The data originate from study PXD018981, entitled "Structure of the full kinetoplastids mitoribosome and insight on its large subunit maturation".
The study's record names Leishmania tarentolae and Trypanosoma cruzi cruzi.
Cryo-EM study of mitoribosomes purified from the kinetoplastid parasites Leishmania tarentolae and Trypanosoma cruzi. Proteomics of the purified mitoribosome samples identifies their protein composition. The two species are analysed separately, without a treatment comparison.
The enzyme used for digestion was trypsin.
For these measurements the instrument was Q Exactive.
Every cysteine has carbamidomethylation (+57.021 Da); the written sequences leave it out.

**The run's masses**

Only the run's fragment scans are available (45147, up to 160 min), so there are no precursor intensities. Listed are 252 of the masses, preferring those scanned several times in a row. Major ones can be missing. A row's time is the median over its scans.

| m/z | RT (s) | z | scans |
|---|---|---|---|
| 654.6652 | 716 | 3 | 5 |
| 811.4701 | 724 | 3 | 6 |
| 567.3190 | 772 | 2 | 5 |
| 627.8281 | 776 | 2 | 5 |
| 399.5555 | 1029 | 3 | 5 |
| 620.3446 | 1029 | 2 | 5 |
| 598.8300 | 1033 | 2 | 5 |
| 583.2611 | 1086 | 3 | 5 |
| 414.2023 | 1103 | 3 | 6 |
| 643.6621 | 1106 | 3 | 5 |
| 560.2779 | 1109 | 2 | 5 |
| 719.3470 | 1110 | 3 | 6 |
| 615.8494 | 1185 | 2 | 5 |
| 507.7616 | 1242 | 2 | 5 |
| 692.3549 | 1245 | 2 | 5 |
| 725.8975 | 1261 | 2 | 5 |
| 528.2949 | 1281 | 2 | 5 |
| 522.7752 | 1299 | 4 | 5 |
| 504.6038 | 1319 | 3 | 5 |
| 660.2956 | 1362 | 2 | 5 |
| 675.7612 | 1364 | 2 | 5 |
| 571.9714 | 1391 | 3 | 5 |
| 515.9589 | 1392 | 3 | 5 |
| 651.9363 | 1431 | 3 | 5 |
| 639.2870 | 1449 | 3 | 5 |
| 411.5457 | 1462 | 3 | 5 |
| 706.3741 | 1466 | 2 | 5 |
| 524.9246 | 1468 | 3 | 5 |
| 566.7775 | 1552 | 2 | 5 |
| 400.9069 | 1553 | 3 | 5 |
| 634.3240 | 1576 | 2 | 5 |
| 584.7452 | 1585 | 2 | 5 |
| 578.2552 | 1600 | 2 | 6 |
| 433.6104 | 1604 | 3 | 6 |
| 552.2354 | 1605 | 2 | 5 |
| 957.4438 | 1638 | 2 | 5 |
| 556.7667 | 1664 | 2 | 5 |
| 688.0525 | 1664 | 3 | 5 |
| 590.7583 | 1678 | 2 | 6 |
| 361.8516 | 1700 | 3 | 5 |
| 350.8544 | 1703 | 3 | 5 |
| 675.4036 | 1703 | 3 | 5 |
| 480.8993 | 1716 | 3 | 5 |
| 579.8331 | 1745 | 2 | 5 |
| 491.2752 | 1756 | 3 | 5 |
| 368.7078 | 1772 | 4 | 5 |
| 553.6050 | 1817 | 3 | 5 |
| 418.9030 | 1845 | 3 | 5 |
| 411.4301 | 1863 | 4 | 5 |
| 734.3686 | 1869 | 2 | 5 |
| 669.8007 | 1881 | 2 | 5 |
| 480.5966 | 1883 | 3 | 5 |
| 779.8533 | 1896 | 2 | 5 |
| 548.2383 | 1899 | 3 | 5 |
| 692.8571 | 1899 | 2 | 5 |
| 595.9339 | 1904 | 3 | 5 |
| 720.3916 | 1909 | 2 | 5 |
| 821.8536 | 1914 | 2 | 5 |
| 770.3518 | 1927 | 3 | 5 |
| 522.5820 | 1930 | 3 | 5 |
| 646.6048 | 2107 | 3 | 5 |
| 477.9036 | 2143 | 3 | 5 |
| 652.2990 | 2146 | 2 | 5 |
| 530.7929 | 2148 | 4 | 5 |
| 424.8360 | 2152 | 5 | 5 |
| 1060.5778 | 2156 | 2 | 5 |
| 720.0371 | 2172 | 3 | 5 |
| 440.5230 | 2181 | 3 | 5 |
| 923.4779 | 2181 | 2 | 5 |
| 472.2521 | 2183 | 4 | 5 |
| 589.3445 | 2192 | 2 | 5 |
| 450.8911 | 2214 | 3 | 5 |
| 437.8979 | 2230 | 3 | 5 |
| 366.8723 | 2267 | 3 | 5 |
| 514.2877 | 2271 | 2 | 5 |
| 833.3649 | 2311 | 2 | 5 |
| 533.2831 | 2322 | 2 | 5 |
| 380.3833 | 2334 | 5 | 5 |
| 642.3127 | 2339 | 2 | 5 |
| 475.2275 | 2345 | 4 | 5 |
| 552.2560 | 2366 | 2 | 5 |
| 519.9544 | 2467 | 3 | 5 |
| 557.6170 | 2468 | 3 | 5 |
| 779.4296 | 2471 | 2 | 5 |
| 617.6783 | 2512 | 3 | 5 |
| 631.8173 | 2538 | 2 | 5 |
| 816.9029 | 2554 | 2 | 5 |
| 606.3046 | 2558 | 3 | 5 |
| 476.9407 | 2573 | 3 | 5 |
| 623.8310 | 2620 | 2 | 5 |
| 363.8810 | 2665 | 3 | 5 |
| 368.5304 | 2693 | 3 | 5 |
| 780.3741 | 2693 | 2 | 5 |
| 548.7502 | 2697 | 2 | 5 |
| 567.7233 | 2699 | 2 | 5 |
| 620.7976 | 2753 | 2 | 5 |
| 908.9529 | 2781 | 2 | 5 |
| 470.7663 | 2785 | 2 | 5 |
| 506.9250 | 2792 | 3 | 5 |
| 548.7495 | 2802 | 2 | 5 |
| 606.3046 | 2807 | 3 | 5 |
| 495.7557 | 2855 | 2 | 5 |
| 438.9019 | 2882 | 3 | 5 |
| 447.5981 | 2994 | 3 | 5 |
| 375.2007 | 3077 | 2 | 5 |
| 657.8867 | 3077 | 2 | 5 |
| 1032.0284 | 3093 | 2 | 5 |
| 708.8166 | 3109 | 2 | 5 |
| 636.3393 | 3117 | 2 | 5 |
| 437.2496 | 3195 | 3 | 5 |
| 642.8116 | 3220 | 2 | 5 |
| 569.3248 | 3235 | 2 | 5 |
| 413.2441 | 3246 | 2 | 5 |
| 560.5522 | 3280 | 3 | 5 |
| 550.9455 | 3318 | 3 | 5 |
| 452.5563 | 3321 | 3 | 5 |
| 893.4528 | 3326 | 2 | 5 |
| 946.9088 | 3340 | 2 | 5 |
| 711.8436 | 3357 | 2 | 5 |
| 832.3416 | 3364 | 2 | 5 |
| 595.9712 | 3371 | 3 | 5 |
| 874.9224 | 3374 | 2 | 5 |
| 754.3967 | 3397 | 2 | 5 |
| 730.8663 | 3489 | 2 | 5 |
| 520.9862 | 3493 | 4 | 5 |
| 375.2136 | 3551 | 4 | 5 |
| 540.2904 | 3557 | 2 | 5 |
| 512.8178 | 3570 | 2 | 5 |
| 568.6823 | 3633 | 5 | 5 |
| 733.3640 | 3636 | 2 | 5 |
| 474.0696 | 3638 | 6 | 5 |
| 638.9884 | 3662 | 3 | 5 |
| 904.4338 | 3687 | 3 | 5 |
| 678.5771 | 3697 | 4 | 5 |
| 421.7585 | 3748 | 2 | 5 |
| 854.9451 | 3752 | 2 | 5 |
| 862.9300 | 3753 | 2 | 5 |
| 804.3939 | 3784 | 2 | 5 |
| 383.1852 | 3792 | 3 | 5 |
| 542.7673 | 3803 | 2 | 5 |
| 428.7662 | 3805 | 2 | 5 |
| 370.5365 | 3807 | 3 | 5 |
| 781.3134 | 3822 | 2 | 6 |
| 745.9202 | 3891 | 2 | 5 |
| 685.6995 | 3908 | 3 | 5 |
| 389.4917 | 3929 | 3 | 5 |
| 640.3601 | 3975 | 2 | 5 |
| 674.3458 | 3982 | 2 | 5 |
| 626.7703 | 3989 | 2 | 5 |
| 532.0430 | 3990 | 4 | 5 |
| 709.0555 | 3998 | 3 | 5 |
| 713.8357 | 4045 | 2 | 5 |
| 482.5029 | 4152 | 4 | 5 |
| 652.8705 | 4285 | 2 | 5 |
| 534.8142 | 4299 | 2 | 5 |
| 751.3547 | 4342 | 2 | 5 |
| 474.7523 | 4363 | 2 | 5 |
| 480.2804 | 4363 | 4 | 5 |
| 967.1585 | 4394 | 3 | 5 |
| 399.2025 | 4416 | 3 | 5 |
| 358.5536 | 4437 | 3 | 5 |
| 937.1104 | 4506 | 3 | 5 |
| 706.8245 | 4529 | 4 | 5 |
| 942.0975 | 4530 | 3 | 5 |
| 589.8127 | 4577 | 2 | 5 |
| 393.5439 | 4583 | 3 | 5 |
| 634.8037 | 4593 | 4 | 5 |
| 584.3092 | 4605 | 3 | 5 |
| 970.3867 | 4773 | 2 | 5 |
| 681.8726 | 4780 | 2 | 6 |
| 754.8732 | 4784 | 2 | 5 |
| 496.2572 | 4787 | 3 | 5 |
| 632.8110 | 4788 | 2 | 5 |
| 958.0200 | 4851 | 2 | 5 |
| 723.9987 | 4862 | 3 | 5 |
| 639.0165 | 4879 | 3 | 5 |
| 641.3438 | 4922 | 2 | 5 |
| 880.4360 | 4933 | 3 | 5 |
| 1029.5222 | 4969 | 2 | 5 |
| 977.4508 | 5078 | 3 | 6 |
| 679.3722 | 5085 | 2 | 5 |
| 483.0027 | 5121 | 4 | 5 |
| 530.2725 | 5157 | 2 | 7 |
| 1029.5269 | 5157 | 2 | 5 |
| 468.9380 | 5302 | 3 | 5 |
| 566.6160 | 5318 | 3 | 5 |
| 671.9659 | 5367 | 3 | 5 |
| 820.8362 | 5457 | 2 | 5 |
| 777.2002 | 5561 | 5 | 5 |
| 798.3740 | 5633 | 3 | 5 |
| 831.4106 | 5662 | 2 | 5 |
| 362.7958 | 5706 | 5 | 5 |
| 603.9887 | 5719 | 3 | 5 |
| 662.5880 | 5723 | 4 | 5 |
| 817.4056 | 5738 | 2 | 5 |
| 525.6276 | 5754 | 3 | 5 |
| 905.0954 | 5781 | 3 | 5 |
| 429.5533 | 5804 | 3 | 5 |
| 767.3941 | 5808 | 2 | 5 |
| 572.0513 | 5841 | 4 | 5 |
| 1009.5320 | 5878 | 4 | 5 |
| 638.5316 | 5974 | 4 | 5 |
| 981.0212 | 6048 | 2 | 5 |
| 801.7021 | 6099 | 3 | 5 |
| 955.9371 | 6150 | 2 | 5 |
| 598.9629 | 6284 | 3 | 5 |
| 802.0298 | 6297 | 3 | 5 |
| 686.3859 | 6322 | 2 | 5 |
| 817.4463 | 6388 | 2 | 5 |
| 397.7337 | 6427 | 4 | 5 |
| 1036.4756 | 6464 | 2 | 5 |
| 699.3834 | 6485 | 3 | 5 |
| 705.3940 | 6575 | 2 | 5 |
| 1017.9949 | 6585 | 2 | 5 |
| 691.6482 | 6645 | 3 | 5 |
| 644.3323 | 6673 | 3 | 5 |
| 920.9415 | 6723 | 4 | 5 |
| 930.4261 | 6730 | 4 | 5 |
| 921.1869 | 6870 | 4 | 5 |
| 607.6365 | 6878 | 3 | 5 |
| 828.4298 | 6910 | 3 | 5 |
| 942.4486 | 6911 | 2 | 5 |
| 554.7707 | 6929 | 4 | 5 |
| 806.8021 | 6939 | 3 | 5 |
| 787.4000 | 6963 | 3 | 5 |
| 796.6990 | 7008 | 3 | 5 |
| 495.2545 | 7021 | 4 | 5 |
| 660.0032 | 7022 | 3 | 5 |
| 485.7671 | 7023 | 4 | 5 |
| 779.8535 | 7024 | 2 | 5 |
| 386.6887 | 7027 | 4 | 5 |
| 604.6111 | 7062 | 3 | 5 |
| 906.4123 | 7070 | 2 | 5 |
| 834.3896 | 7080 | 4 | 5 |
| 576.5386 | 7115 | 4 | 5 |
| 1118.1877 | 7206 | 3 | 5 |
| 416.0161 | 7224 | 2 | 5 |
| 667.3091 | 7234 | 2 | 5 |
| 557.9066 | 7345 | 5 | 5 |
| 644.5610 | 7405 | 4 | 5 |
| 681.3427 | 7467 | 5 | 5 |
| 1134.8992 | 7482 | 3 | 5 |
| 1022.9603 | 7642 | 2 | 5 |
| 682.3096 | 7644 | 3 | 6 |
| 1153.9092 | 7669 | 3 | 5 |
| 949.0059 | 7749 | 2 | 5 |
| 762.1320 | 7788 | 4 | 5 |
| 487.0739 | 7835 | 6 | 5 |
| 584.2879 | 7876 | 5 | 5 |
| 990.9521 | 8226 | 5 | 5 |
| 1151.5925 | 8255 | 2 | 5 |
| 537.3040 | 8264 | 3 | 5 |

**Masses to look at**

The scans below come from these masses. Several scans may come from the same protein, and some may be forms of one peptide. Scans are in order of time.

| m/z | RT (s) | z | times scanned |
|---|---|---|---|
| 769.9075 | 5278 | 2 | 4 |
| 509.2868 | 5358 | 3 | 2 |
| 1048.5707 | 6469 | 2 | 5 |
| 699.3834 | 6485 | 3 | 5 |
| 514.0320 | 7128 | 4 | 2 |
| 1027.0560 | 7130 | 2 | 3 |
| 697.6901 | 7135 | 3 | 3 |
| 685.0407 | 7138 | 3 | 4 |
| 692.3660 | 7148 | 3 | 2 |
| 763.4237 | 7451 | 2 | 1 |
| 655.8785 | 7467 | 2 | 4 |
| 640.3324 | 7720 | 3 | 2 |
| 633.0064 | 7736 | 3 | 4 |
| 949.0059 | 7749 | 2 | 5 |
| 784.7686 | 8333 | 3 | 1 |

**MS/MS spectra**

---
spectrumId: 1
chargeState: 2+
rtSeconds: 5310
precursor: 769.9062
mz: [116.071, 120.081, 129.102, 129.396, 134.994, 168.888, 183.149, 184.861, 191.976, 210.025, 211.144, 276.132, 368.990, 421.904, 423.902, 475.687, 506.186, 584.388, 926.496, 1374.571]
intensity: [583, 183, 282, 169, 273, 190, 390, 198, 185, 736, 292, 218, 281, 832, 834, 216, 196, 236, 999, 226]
Fragment assignments: -
Ranking: none found

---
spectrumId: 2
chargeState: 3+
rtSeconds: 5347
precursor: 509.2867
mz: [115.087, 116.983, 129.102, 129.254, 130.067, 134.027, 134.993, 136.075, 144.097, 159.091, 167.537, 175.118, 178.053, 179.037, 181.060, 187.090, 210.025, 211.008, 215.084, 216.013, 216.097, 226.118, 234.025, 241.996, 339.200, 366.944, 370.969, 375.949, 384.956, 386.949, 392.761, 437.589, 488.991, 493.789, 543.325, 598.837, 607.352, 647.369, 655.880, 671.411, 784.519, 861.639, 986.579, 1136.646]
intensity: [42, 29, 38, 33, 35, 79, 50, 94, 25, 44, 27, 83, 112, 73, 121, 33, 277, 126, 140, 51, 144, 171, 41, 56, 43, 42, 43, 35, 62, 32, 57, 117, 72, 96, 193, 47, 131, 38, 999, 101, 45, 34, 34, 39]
Fragment assignments:
175.118: y1
784.519: y7
392.761: y7²⁺
986.579: y9
493.789: y9²⁺
543.325: y10²⁺
607.352: y11²⁺
655.880: y12²⁺
437.589: y12³⁺
216.097: b2
598.837: y11-NH3²⁺
647.369: y12-NH3²⁺
226.118: int QP
Ranking:
* SQPQVSDVLAVARR	probable

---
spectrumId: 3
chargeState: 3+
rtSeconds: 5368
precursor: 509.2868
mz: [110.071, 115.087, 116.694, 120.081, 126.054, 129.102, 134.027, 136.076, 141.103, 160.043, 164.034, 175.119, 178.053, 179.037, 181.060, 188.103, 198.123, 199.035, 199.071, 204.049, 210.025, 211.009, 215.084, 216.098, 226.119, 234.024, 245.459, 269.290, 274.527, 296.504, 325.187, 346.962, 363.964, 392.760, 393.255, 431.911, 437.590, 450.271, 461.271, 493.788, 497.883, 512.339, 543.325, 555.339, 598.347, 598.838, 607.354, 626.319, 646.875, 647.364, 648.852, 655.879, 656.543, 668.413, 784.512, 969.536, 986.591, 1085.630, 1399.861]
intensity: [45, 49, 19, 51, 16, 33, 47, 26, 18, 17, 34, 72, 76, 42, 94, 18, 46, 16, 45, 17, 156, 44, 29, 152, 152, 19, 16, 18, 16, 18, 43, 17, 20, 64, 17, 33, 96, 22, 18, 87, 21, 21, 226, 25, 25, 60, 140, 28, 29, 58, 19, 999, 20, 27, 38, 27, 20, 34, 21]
Same precursor as scan 2 and at about the same time. Recurring here: scan 2's y1, y7, y7²⁺, y9²⁺, y10²⁺, y11²⁺, y12²⁺ and y12³⁺.
Fragment assignments:
175.119: y1
784.512: y7
392.760: y7²⁺
450.271: y8²⁺
493.788: y9²⁺
1085.630: y10
543.325: y10²⁺
607.354: y11²⁺
655.879: y12²⁺
437.590: y12³⁺
216.098: b2
555.339: y5-NH3
668.413: y6-NH3
969.536: y9-NH3
598.347: y11-H2O²⁺
598.838: y11-NH3²⁺
646.875: y12-H2O²⁺
647.364: y12-NH3²⁺
199.071: b2-NH3
188.103: a2
198.123: int QP-CO
226.119: int QP
325.187: int PQV
Ranking:
* SQPQVSDVLAVARR	confident

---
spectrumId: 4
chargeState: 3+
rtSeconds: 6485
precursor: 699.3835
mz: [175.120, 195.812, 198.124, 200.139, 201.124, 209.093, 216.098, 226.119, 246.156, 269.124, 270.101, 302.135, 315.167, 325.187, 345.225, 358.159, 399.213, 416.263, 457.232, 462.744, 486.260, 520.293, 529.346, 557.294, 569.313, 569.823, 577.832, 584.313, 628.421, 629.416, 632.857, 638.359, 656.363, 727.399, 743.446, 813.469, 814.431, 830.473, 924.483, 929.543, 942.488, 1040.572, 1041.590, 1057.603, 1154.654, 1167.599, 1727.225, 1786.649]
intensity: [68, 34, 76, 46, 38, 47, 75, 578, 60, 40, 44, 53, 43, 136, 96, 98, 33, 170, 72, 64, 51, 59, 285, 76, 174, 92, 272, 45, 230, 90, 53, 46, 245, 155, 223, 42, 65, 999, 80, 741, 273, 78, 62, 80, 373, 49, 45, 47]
Fragment assignments:
175.120: y1
246.156: y2
345.225: y3
416.263: y4
529.346: y5
628.421: y6
743.446: y7
830.473: y8
929.543: y9
1057.603: y10
1154.654: y11
577.832: y11²⁺
200.139: b2
315.167: b3
557.294: b5
656.363: b6
727.399: b7
814.431: b8
942.488: b9
1167.599: b11
1040.572: y10-NH3
520.293: y10-H2O²⁺
569.313: y11-NH3²⁺
632.857: y12-H2O²⁺
638.359: b6-H2O
924.483: b9-H2O
462.744: b9-H2O²⁺
198.124: int QP-CO
216.098: int SQ
226.119: int QP
302.135: int VSD
325.187: int PQV
358.159: int DLE
457.232: int DLEV
486.260: int KDLE
Ranking:
* AKDLEVASQPQVSDVLAVAR	confident

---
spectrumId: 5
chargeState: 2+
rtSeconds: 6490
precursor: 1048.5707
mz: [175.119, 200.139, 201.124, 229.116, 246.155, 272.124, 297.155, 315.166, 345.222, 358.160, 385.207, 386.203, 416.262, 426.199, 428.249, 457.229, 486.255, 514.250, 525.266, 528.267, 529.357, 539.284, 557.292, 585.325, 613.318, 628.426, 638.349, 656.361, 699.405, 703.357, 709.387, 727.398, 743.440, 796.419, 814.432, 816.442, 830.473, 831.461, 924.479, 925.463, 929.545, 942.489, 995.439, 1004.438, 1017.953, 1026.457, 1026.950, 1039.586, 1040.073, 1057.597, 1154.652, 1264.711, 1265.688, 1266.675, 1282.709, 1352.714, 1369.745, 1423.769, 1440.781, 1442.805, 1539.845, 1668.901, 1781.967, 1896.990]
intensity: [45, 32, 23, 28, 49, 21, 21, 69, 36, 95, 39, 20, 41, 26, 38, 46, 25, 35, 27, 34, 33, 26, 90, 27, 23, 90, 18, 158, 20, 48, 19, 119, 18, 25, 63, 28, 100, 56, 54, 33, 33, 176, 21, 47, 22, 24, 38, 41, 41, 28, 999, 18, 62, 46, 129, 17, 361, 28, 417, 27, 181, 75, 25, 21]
Same neutral mass as scan 4, in a different charge state and at about the same time. Shared peaks include scan 4's y2, y3, y4, y7, y8, y9, y10 and y11.
Fragment assignments:
175.119: y1
246.155: y2
345.222: y3
416.262: y4
743.440: y7
830.473: y8
929.545: y9
1057.597: y10
1154.652: y11
1282.709: y12
1369.745: y13
1440.781: y14
1539.845: y15
1668.901: y16
1781.967: y17
1896.990: y18
200.139: b2
315.166: b3
428.249: b4
557.292: b5
656.361: b6
727.398: b7
814.432: b8
942.489: b9
1266.675: b12
1264.711: y12-H2O
1265.688: y12-NH3
1352.714: y13-NH3
297.155: b3-H2O
539.284: b5-H2O
638.349: b6-H2O
709.387: b7-H2O
796.419: b8-H2O
924.479: b9-H2O
925.463: b9-NH3
699.405: a7
201.124: int DL-CO
229.116: int DL
358.160: int DLE
386.203: int VASQ
457.229: int DLEV
486.255: int KDLE
Ranking:
* AKDLEVASQPQVSDVLAVAR	confident

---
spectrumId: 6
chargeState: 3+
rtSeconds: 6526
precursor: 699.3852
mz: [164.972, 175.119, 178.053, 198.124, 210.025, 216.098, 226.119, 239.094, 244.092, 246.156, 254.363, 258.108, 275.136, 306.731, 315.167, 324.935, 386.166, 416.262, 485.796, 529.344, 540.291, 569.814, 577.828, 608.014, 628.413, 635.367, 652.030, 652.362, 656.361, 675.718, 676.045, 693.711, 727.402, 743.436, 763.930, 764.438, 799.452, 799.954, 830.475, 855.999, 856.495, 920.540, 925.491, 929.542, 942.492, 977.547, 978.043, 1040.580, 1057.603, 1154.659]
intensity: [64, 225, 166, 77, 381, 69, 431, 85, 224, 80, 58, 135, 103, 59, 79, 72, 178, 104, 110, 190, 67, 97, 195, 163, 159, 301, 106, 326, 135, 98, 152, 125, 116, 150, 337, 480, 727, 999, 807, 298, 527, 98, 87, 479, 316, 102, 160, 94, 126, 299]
Same precursor as scan 4. Shared peaks include that scan's y5, y6, y7, y8, y9, y10, y11 and y11²⁺.
Fragment assignments:
175.119: y1
246.156: y2
416.262: y4
529.344: y5
628.413: y6
743.436: y7
830.475: y8
929.542: y9
1057.603: y10
1154.659: y11
577.828: y11²⁺
315.167: b3
656.361: b6
727.402: b7
942.492: b9
1040.580: y10-NH3
693.711: prec-NH3³⁺
Ranking:
* AKDLEVASQPQVSDVLAVAR	confident

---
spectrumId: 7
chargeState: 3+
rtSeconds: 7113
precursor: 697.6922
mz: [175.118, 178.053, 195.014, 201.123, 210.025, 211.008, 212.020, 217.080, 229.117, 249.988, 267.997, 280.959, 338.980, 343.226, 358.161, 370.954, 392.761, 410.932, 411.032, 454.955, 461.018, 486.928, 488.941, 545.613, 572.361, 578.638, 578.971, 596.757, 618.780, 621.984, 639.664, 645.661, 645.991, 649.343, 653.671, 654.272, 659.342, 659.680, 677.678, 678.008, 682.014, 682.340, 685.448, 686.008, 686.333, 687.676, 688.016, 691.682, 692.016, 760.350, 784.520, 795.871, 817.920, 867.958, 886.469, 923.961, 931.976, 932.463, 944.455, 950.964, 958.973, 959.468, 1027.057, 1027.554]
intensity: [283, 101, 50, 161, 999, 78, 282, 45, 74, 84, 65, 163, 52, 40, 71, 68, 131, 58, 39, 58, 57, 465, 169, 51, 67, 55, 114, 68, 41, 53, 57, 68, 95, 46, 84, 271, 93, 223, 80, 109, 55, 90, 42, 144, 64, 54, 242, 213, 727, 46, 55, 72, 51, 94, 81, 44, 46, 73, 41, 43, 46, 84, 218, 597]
Fragment assignments:
175.118: y1
572.361: y5
685.448: y6
343.226: y6²⁺
784.520: y7
392.761: y7²⁺
817.920: y15²⁺
578.638: y16³⁺
931.976: y17²⁺
229.117: b2
358.161: b3
958.973: b18²⁺
201.123: a2
691.682: prec-H2O³⁺
692.016: prec-NH3³⁺
959.468: b18²⁺ M+1
Ranking:
* DLEVASQPQVSDVLAVARR with a potassium ion in place of a proton (+37.956 Da) (unlocalised)	possible

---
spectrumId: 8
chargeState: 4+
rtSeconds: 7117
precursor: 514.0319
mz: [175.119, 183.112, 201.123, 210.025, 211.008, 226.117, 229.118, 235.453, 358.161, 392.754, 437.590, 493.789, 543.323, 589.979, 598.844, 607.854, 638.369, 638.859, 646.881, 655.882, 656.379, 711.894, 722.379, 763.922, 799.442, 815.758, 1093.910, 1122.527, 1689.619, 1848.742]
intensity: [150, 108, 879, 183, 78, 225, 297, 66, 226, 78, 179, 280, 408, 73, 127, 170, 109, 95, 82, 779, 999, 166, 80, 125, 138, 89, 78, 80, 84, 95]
Compared with scan 3, this peptide measures about 527.26 Da heavier. Recurring here: scan 3's y1, y7²⁺, y9²⁺, y10²⁺, y12²⁺ and y12³⁺.
Fragment assignments:
175.119: y1
392.754: y7²⁺
493.789: y9²⁺
543.323: y10²⁺
655.882: y12²⁺
437.590: y12³⁺
229.118: b2
358.161: b3
598.844: y11-NH3²⁺
646.881: y12-H2O²⁺
201.123: a2
226.117: int QP
656.379: y12²⁺ M+1
Ranking:
* DLEVASQPQVSDVLAVARR	probable

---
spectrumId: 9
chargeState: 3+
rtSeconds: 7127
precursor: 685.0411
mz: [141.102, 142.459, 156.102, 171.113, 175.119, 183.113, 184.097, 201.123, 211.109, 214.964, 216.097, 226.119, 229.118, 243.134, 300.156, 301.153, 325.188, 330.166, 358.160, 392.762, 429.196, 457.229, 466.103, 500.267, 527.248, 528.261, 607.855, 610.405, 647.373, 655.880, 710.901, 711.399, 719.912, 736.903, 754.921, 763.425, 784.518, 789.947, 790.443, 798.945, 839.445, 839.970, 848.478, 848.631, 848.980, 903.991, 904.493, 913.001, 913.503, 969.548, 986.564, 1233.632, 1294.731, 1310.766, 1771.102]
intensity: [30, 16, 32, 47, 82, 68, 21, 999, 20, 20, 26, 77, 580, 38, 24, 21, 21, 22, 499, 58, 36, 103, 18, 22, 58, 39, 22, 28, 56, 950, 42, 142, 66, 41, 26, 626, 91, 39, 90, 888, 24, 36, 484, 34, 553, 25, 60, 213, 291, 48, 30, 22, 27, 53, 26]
Same neutral mass as scan 8, in a different charge state and at about the same time. Shared peaks include scan 8's b2, b3, y1, y7²⁺ and y12²⁺.
Fragment assignments:
175.119: y1
784.518: y7
392.762: y7²⁺
1310.766: y12
655.880: y12²⁺
719.912: y13²⁺
763.425: y14²⁺
798.945: y15²⁺
848.478: y16²⁺
913.001: y17²⁺
969.548: y18²⁺
229.118: b2
358.160: b3
457.229: b4
528.261: b5
647.373: y12-NH3²⁺
710.901: y13-H2O²⁺
711.399: y13-NH3²⁺
789.947: y15-H2O²⁺
839.970: y16-NH3²⁺
903.991: y17-H2O²⁺
904.493: y17-NH3²⁺
211.109: b2-H2O
201.123: a2
330.166: a3
500.267: a5
171.113: int VA
216.097: int SQ
226.119: int QP
243.134: int LE
300.156: int EVA
325.188: int PQV
527.248: int PQVSD
848.980: y16²⁺ M+1
913.503: y17²⁺ M+1
Ranking:
* DLEVASQPQVSDVLAVARR	confident

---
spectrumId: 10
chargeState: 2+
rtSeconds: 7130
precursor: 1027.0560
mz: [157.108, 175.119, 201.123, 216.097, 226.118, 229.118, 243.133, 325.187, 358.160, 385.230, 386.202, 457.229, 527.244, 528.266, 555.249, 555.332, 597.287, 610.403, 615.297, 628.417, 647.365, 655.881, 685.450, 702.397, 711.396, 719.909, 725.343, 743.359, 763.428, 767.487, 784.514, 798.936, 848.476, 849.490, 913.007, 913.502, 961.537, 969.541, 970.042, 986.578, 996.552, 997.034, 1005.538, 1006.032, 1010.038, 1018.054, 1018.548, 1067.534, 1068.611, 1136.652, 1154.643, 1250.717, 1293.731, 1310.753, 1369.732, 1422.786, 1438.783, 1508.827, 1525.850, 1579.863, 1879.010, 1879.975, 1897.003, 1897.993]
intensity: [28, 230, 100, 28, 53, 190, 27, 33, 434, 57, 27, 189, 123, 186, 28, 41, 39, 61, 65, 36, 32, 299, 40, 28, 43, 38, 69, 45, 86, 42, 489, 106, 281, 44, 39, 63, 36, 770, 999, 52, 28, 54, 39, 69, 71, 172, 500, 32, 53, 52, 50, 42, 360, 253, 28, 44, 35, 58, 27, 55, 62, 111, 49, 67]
The same neutral mass as scan 8, in a different charge state and at about the same time. Shared peaks include that scan's b2, b3, y1 and y12²⁺.
Fragment assignments:
175.119: y1
685.450: y6
784.514: y7
986.578: y9
1310.753: y12
655.881: y12²⁺
719.909: y13²⁺
1525.850: y14
763.428: y14²⁺
798.936: y15²⁺
848.476: y16²⁺
913.007: y17²⁺
969.541: y18²⁺
229.118: b2
358.160: b3
457.229: b4
528.266: b5
615.297: b6
743.359: b7
1067.534: b10
1879.010: b18
157.108: y1-H2O
385.230: y3-NH3
555.332: y5-NH3
767.487: y7-NH3
1068.611: y10-NH3
1293.731: y12-NH3
647.365: y12-NH3²⁺
711.396: y13-NH3²⁺
1508.827: y14-NH3
1579.863: y15-NH3
597.287: b6-H2O
725.343: b7-H2O
201.123: a2
1018.054: prec-H2O²⁺
1018.548: prec-NH3²⁺
216.097: int SQ
226.118: int QP
243.133: int LE
325.187: int PQV
386.202: int VASQ
527.244: int PQVSD
913.502: y17²⁺ M+1
970.042: y18²⁺ M+1
Ranking:
* DLEVASQPQVSDVLAVARR	confident

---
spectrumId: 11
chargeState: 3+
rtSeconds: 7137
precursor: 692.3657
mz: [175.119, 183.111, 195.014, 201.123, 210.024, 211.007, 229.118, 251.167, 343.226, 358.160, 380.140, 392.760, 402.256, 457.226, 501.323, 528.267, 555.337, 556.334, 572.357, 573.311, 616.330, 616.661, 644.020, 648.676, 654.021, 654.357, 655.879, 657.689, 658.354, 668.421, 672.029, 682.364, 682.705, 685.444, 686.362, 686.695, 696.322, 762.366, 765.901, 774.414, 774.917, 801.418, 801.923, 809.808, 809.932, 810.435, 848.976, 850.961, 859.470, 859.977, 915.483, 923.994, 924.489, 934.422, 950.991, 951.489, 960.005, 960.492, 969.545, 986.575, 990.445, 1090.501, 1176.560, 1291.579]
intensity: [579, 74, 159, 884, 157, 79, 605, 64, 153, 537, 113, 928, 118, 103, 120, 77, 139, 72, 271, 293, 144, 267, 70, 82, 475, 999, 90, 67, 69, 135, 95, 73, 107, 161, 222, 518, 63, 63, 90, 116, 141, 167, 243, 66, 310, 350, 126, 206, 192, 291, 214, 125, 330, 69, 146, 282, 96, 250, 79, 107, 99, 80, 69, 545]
Fragment assignments: -
Ranking: no peptide assigned

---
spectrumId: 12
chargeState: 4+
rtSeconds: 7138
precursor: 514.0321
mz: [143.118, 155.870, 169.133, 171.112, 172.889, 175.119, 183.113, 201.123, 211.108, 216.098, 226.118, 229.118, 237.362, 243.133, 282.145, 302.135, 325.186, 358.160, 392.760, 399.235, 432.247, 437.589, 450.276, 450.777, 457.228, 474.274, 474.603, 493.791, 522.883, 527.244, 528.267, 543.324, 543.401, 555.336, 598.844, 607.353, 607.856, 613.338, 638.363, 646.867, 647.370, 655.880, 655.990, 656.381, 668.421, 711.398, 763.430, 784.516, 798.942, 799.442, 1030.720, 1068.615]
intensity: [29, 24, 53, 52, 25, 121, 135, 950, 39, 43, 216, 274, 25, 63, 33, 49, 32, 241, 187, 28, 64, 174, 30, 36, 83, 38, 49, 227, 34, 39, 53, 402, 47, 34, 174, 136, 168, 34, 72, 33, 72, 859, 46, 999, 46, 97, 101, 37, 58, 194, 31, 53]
The same precursor as scan 8 and at about the same time. Shared peaks include scan 8's b2, b3, y1, y7²⁺, y9²⁺, y10²⁺, y12²⁺ and y12³⁺.
Fragment assignments:
175.119: y1
784.516: y7
392.760: y7²⁺
450.276: y8²⁺
493.791: y9²⁺
543.324: y10²⁺
607.353: y11²⁺
655.880: y12²⁺
437.589: y12³⁺
763.430: y14²⁺
798.942: y15²⁺
229.118: b2
358.160: b3
457.228: b4
528.267: b5
555.336: y5-NH3
668.421: y6-NH3
1068.615: y10-NH3
598.844: y11-NH3²⁺
647.370: y12-NH3²⁺
711.398: y13-NH3²⁺
211.108: b2-H2O
201.123: a2
143.118: int VA-CO
171.112: int VA
216.098: int SQ
226.118: int QP
243.133: int LE
302.135: int VSD
325.186: int PQV
527.244: int PQVSD
607.856: y11²⁺ M+1
656.381: y12²⁺ M+1
Ranking:
* DLEVASQPQVSDVLAVARR	confident

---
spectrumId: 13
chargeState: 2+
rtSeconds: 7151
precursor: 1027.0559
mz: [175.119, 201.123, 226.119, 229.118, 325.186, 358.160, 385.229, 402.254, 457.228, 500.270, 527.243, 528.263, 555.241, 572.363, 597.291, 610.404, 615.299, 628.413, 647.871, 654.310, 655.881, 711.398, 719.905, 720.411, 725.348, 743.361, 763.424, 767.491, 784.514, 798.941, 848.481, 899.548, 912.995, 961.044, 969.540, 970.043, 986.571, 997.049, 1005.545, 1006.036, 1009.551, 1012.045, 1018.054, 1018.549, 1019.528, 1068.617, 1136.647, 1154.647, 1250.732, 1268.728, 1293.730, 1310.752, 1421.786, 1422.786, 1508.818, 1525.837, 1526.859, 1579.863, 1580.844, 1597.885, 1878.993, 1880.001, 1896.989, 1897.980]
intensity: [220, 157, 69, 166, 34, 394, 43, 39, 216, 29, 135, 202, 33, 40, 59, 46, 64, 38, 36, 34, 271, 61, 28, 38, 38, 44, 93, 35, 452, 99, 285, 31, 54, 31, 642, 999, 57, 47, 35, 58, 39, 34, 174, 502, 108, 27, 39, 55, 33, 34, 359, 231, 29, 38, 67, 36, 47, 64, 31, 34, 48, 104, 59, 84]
Same precursor as scan 10 and at about the same time. The peaks in common include scan 10's y12²⁺, y13²⁺, y14, y14²⁺, y15²⁺, y16²⁺, y17²⁺ and y18²⁺.
Fragment assignments:
175.119: y1
402.254: y3
572.363: y5
784.514: y7
899.548: y8
986.571: y9
1310.752: y12
655.881: y12²⁺
719.905: y13²⁺
1525.837: y14
763.424: y14²⁺
798.941: y15²⁺
848.481: y16²⁺
912.995: y17²⁺
969.540: y18²⁺
229.118: b2
358.160: b3
457.228: b4
528.263: b5
615.299: b6
743.361: b7
1878.993: b18
385.229: y3-NH3
767.491: y7-NH3
1068.617: y10-NH3
1293.730: y12-NH3
1421.786: y13-NH3
711.398: y13-NH3²⁺
1508.818: y14-NH3
1579.863: y15-NH3
597.291: b6-H2O
725.348: b7-H2O
201.123: a2
500.270: a5
1018.054: prec-H2O²⁺
1018.549: prec-NH3²⁺
226.119: int QP
325.186: int PQV
527.243: int PQVSD
720.411: y13²⁺ M+1
970.043: y18²⁺ M+1
1422.786: y13-NH3 M+1
1880.001: b18 M+1
Ranking:
* DLEVASQPQVSDVLAVARR	confident

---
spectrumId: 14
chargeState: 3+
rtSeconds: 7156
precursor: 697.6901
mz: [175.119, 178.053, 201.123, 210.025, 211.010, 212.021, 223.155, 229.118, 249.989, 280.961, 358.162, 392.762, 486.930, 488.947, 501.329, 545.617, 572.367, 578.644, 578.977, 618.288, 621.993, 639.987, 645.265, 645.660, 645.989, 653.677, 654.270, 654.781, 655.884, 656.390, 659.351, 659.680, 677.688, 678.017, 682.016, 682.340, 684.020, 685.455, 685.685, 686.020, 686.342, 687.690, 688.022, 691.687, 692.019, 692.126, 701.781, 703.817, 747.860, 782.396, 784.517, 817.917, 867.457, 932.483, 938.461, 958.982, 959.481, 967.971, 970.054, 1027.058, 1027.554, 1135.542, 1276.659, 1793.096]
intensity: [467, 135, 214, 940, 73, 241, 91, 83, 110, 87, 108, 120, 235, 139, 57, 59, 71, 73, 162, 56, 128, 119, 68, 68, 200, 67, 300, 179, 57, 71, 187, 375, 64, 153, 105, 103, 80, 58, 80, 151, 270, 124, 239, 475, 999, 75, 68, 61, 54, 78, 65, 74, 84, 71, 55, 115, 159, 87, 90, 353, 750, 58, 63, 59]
Against scan 9, this peptide measures about 37.95 Da heavier. The peaks in common include that scan's b2, b3, y1, y7 and y7²⁺. Moved by the same mass, divided by the ion's charge: that scan's y14²⁺ to 782.396, y15²⁺ to 817.917, y16²⁺ to 867.457.
Fragment assignments:
175.119: y1
501.329: y4
572.367: y5
685.455: y6
784.517: y7
392.762: y7²⁺
782.396: y14²⁺
817.917: y15²⁺
867.457: y16²⁺
659.351: y18³⁺
229.118: b2
358.162: b3
958.982: b18²⁺
201.123: a2
691.687: prec-H2O³⁺
692.019: prec-NH3³⁺
659.680: y18³⁺ M+1
959.481: b18²⁺ M+1
Ranking:
* DLEVASQPQVSDVLAVARR plus a calcium ion in place of two protons (+37.947 Da), site not determined	probable

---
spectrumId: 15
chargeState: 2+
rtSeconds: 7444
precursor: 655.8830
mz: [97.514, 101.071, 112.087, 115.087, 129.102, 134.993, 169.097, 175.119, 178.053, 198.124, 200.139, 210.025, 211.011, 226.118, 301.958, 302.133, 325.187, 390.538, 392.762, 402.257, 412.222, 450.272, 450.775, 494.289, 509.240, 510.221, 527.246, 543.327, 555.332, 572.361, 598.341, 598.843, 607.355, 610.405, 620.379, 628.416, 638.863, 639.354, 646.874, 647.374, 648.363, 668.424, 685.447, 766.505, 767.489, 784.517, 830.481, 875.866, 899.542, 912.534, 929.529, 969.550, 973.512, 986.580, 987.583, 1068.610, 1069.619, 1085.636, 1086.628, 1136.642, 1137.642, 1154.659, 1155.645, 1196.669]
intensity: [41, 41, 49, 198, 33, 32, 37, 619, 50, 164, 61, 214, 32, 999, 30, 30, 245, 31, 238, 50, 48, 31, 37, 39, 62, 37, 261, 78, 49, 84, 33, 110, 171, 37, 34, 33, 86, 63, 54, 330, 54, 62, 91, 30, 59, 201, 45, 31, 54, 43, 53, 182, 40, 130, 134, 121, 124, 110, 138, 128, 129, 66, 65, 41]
Against scan 2, this peptide measures about 215.09 Da lighter. Recurring here: that scan's y1, y7, y7²⁺, y9, y10²⁺ and y11²⁺.
Fragment assignments:
175.119: y1
402.257: y3
572.361: y5
685.447: y6
784.517: y7
392.762: y7²⁺
899.542: y8
450.272: y8²⁺
986.580: y9
1085.636: y10
543.327: y10²⁺
607.355: y11²⁺
226.118: b2
325.187: b3
412.222: b4
527.246: b5
1136.642: b11
555.332: y5-NH3
668.424: y6-NH3
767.489: y7-NH3
969.550: y9-NH3
1068.610: y10-NH3
1196.669: y11-NH3
598.843: y11-NH3²⁺
509.240: b5-H2O
510.221: b5-NH3
198.124: a2
646.874: prec-H2O²⁺
647.374: prec-NH3²⁺
302.133: int VSD
101.071: Q immonium
112.087: R-NH3 immonium
987.583: y9 M+1
1069.619: y10-NH3 M+1
1137.642: b11 M+1
Ranking:
* PQVSDVLAVARR	confident

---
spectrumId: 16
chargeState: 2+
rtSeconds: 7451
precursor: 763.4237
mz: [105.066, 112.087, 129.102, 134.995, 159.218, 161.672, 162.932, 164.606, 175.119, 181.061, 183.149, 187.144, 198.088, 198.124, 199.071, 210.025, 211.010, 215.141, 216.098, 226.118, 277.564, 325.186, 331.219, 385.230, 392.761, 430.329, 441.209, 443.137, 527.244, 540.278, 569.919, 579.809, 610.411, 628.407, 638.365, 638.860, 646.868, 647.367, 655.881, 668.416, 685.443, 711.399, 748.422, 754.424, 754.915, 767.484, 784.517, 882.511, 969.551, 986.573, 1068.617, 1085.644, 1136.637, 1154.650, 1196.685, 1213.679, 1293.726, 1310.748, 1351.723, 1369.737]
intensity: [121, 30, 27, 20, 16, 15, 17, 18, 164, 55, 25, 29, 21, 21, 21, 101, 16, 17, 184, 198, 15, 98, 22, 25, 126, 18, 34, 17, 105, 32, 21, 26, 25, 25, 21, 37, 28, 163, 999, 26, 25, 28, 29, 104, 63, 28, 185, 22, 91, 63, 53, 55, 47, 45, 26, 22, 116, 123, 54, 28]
Same neutral mass as scan 2, in a different charge state, but 35 min later. The peaks in common include scan 2's b2, y1, y7, y7²⁺, y9 and y12²⁺.
Fragment assignments:
175.119: y1
331.219: y2
685.443: y6
784.517: y7
392.761: y7²⁺
986.573: y9
1085.644: y10
1310.748: y12
655.881: y12²⁺
216.098: b2
441.209: b4
540.278: b5
1351.723: b13
385.230: y3-NH3
668.416: y6-NH3
767.484: y7-NH3
882.511: y8-NH3
969.551: y9-NH3
1068.617: y10-NH3
1196.685: y11-NH3
1293.726: y12-NH3
646.868: y12-H2O²⁺
647.367: y12-NH3²⁺
711.399: y13-NH3²⁺
198.088: b2-H2O
199.071: b2-NH3
754.424: prec-H2O²⁺
754.915: prec-NH3²⁺
198.124: int QP-CO
226.118: int QP
325.186: int PQV
527.244: int PQVSD
112.087: R-NH3 immonium
Ranking:
* SQPQVSDVLAVARR	confident

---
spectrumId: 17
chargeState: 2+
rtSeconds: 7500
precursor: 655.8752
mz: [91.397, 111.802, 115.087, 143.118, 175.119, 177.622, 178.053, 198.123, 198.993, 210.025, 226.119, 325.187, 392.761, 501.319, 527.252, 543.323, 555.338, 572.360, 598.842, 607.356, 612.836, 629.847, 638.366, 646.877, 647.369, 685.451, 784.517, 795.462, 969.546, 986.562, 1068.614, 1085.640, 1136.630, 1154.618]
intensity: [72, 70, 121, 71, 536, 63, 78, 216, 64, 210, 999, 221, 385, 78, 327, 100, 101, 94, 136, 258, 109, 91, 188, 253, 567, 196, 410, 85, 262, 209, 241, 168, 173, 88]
Same precursor as scan 15. Recurring here: that scan's y5, y6, y7, y7²⁺, y9, y10, y10²⁺ and y11²⁺.
Fragment assignments:
175.119: y1
501.319: y4
572.360: y5
685.451: y6
784.517: y7
392.761: y7²⁺
986.562: y9
1085.640: y10
543.323: y10²⁺
607.356: y11²⁺
226.119: b2
325.187: b3
527.252: b5
1136.630: b11
555.338: y5-NH3
969.546: y9-NH3
1068.614: y10-NH3
598.842: y11-NH3²⁺
198.123: a2
646.877: prec-H2O²⁺
647.369: prec-NH3²⁺
Ranking:
* PQVSDVLAVARR	probable

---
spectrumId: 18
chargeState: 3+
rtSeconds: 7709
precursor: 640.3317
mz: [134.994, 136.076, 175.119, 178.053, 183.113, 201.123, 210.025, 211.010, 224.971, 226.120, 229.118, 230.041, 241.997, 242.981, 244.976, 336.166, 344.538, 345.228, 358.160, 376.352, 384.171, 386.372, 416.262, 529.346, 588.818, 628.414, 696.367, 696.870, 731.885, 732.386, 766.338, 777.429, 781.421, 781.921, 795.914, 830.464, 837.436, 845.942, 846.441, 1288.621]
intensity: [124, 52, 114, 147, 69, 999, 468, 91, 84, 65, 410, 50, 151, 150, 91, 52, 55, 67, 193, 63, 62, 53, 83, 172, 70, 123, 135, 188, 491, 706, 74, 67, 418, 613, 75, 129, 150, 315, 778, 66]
Against scan 13, this peptide measures about 134.12 Da lighter. Shared peaks include that scan's b2, b3 and y1. Moved by the same mass, divided by the ion's charge: that scan's y12²⁺ to 588.818 (y11²⁺ here), y14²⁺ to 696.367 (y13²⁺ here), y15²⁺ to 731.885 (y14²⁺ here), y16²⁺ to 781.421 (y15²⁺ here), y17²⁺ to 845.942 (y16²⁺ here).
Fragment assignments:
175.119: y1
345.228: y3
416.262: y4
529.346: y5
628.414: y6
588.818: y11²⁺
696.367: y13²⁺
731.885: y14²⁺
781.421: y15²⁺
845.942: y16²⁺
229.118: b2
358.160: b3
837.436: y16-NH3²⁺
201.123: a2
226.120: int QP
696.870: y13²⁺ M+1
732.386: y14²⁺ M+1
781.921: y15²⁺ M+1
Ranking:
* DLEVASQPQVSDVLAVAR and a sodium ion in place of a proton (+21.982 Da), position not fixed by the fragments	probable

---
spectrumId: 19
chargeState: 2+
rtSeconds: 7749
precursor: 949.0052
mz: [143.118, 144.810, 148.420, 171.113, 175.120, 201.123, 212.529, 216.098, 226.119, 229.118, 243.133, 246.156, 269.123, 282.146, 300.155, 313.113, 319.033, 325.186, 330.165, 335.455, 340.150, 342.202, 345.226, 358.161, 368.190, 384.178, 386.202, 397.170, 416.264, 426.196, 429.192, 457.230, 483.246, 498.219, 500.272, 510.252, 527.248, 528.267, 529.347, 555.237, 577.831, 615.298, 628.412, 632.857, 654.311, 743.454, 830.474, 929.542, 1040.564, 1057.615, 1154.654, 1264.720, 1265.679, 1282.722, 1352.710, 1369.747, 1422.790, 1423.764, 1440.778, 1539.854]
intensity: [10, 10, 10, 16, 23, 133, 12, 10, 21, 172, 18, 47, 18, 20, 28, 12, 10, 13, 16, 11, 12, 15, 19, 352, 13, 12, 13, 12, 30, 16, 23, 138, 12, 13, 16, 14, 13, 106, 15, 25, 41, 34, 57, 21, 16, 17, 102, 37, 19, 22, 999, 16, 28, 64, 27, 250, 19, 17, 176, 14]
Relative to scan 18, this peptide measures about 21.98 Da lighter. Recurring here: that scan's b2, b3, y1, y3, y4, y5 and y6. Moved by the same mass, divided by the ion's charge: that scan's y11²⁺ to 577.831.
Fragment assignments:
175.120: y1
246.156: y2
345.226: y3
416.264: y4
529.347: y5
628.412: y6
830.474: y8
929.542: y9
1154.654: y11
577.831: y11²⁺
1282.722: y12
1369.747: y13
1440.778: y14
1539.854: y15
229.118: b2
358.161: b3
457.230: b4
528.267: b5
615.298: b6
1040.564: y10-NH3
1265.679: y12-NH3
632.857: y12-H2O²⁺
1352.710: y13-NH3
1423.764: y14-NH3
340.150: b3-H2O
510.252: b5-H2O
201.123: a2
330.165: a3
500.272: a5
143.118: int VA-CO
171.113: int VA
216.098: int SQ
226.119: int QP
243.133: int LE
282.146: int EVA-H2O
300.155: int EVA
325.186: int PQV
342.202: int LEV
386.202: int VASQ
527.248: int PQVSD
Ranking:
* DLEVASQPQVSDVLAVAR	confident

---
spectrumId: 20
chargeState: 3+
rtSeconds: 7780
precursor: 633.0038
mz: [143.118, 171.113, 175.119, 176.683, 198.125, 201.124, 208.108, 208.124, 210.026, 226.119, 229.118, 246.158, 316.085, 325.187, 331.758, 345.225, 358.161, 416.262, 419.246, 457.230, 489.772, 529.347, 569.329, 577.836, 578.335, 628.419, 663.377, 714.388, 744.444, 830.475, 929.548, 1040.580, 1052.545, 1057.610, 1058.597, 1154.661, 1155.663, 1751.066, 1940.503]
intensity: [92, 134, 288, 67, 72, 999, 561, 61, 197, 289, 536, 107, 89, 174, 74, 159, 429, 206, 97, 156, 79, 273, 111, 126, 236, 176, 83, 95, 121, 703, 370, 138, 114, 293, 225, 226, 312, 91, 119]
The same neutral mass as scan 19, in a different charge state. Recurring here: that scan's y3, y4, y5, y6, y8, y9, y11 and y11²⁺.
Fragment assignments:
175.119: y1
246.158: y2
345.225: y3
416.262: y4
529.347: y5
628.419: y6
830.475: y8
929.548: y9
1057.610: y10
1154.661: y11
577.836: y11²⁺
229.118: b2
358.161: b3
457.230: b4
1040.580: y10-NH3
201.124: a2
143.118: int VA-CO
171.113: int VA
198.125: int QP-CO
226.119: int QP
325.187: int PQV
1155.663: y11 M+1
Ranking:
* DLEVASQPQVSDVLAVAR	confident

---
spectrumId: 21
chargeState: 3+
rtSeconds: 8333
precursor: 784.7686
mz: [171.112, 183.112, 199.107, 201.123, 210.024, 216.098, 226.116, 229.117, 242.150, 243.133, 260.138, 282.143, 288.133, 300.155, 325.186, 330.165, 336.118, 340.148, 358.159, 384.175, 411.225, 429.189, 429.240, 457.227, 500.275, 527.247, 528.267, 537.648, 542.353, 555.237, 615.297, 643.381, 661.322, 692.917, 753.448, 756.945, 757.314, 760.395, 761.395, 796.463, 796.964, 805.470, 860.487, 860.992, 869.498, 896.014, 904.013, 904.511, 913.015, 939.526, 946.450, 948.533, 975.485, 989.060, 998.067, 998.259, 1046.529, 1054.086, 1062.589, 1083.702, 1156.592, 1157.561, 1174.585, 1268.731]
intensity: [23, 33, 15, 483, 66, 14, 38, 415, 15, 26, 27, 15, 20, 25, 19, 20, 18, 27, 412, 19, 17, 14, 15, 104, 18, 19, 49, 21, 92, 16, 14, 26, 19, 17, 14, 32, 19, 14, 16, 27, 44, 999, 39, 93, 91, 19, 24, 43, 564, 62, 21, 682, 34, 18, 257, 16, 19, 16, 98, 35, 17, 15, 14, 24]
Against scan 9, this peptide measures about 299.18 Da heavier. The peaks in common include scan 9's b2, b3, b4 and b5. Moved by the same mass, divided by the ion's charge: scan 9's y7 to 1083.702 (y10 here), y7²⁺ to 542.353 (y10²⁺ here), y12²⁺ to 805.470 (y15²⁺ here), y13²⁺ to 869.498 (y16²⁺ here), y14²⁺ to 913.015 (y17²⁺ here).
Fragment assignments:
1083.702: y10
542.353: y10²⁺
643.381: y12²⁺
692.917: y13²⁺
756.945: y14²⁺
805.470: y15²⁺
869.498: y16²⁺
913.015: y17²⁺
948.533: y18²⁺
998.067: y19²⁺
1062.589: y20²⁺
229.117: b2
358.159: b3
457.227: b4
528.267: b5
615.297: b6
1268.731: y12-NH3
796.463: y15-H2O²⁺
796.964: y15-NH3²⁺
860.487: y16-H2O²⁺
860.992: y16-NH3²⁺
904.013: y17-H2O²⁺
939.526: y18-H2O²⁺
989.060: y19-H2O²⁺
340.148: b3-H2O
201.123: a2
330.165: a3
171.112: int VA
216.098: int SQ
226.116: int QP
242.150: int AVA
243.133: int LE
282.143: int EVA-H2O
300.155: int EVA
325.186: int PQV
527.247: int PQVSD
904.511: y17-H2O²⁺ M+1
Ranking:
* DLEVASQPQVSDVLAVARRVLS	probable

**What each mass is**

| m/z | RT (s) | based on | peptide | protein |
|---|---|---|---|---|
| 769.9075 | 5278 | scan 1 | unknown | - |
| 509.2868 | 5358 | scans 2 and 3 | SQPQVSDVLAVARR | Pyruvate dehydrogenase E1 component subunit beta (A0A2V2XA32) |
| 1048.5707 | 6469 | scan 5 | AKDLEVASQPQVSDVLAVAR | Pyruvate dehydrogenase E1 component subunit beta (A0A2V2XA32) |
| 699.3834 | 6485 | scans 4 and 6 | AKDLEVASQPQVSDVLAVAR | Pyruvate dehydrogenase E1 component subunit beta (A0A2V2XA32) |
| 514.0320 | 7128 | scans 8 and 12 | DLEVASQPQVSDVLAVARR | Pyruvate dehydrogenase E1 component subunit beta (A0A2V2XA32) |
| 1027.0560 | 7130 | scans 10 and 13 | DLEVASQPQVSDVLAVARR | Pyruvate dehydrogenase E1 component subunit beta (A0A2V2XA32) |
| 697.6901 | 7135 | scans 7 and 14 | DLEVASQPQVSDVLAVARR and a calcium ion in place of two protons (+37.947 Da), position not fixed by the fragments | Pyruvate dehydrogenase E1 component subunit beta (A0A2V2XA32) |
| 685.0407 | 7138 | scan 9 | DLEVASQPQVSDVLAVARR | Pyruvate dehydrogenase E1 component subunit beta (A0A2V2XA32) |
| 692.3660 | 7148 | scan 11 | unknown | - |
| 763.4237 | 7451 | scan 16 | SQPQVSDVLAVARR | Pyruvate dehydrogenase E1 component subunit beta (A0A2V2XA32) |
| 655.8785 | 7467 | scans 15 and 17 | PQVSDVLAVARR | Pyruvate dehydrogenase E1 component subunit beta (A0A2V2XA32) |
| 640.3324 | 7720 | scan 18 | DLEVASQPQVSDVLAVAR and a sodium ion in place of a proton (+21.982 Da), position not fixed by the fragments | Pyruvate dehydrogenase E1 component subunit beta (A0A2V2XA32) |
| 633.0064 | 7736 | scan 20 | DLEVASQPQVSDVLAVAR | Pyruvate dehydrogenase E1 component subunit beta (A0A2V2XA32) |
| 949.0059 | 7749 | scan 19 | DLEVASQPQVSDVLAVAR | Pyruvate dehydrogenase E1 component subunit beta (A0A2V2XA32) |
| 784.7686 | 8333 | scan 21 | DLEVASQPQVSDVLAVARRVLS | Pyruvate dehydrogenase E1 component subunit beta (A0A2V2XA32) |

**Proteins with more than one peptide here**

- Scans 2, 3, 4, 5, 6, 8, 9, 10, 12, 13, 14, 15, 16, 17, 18, 19, 20 and 21: 6 peptides of Pyruvate dehydrogenase E1 component subunit beta (C3747_20g79, A0A2V2XA32, Trypanosoma cruzi). These scans cover residues 324-347 of its 347 residues. Scan 7 may belong here too.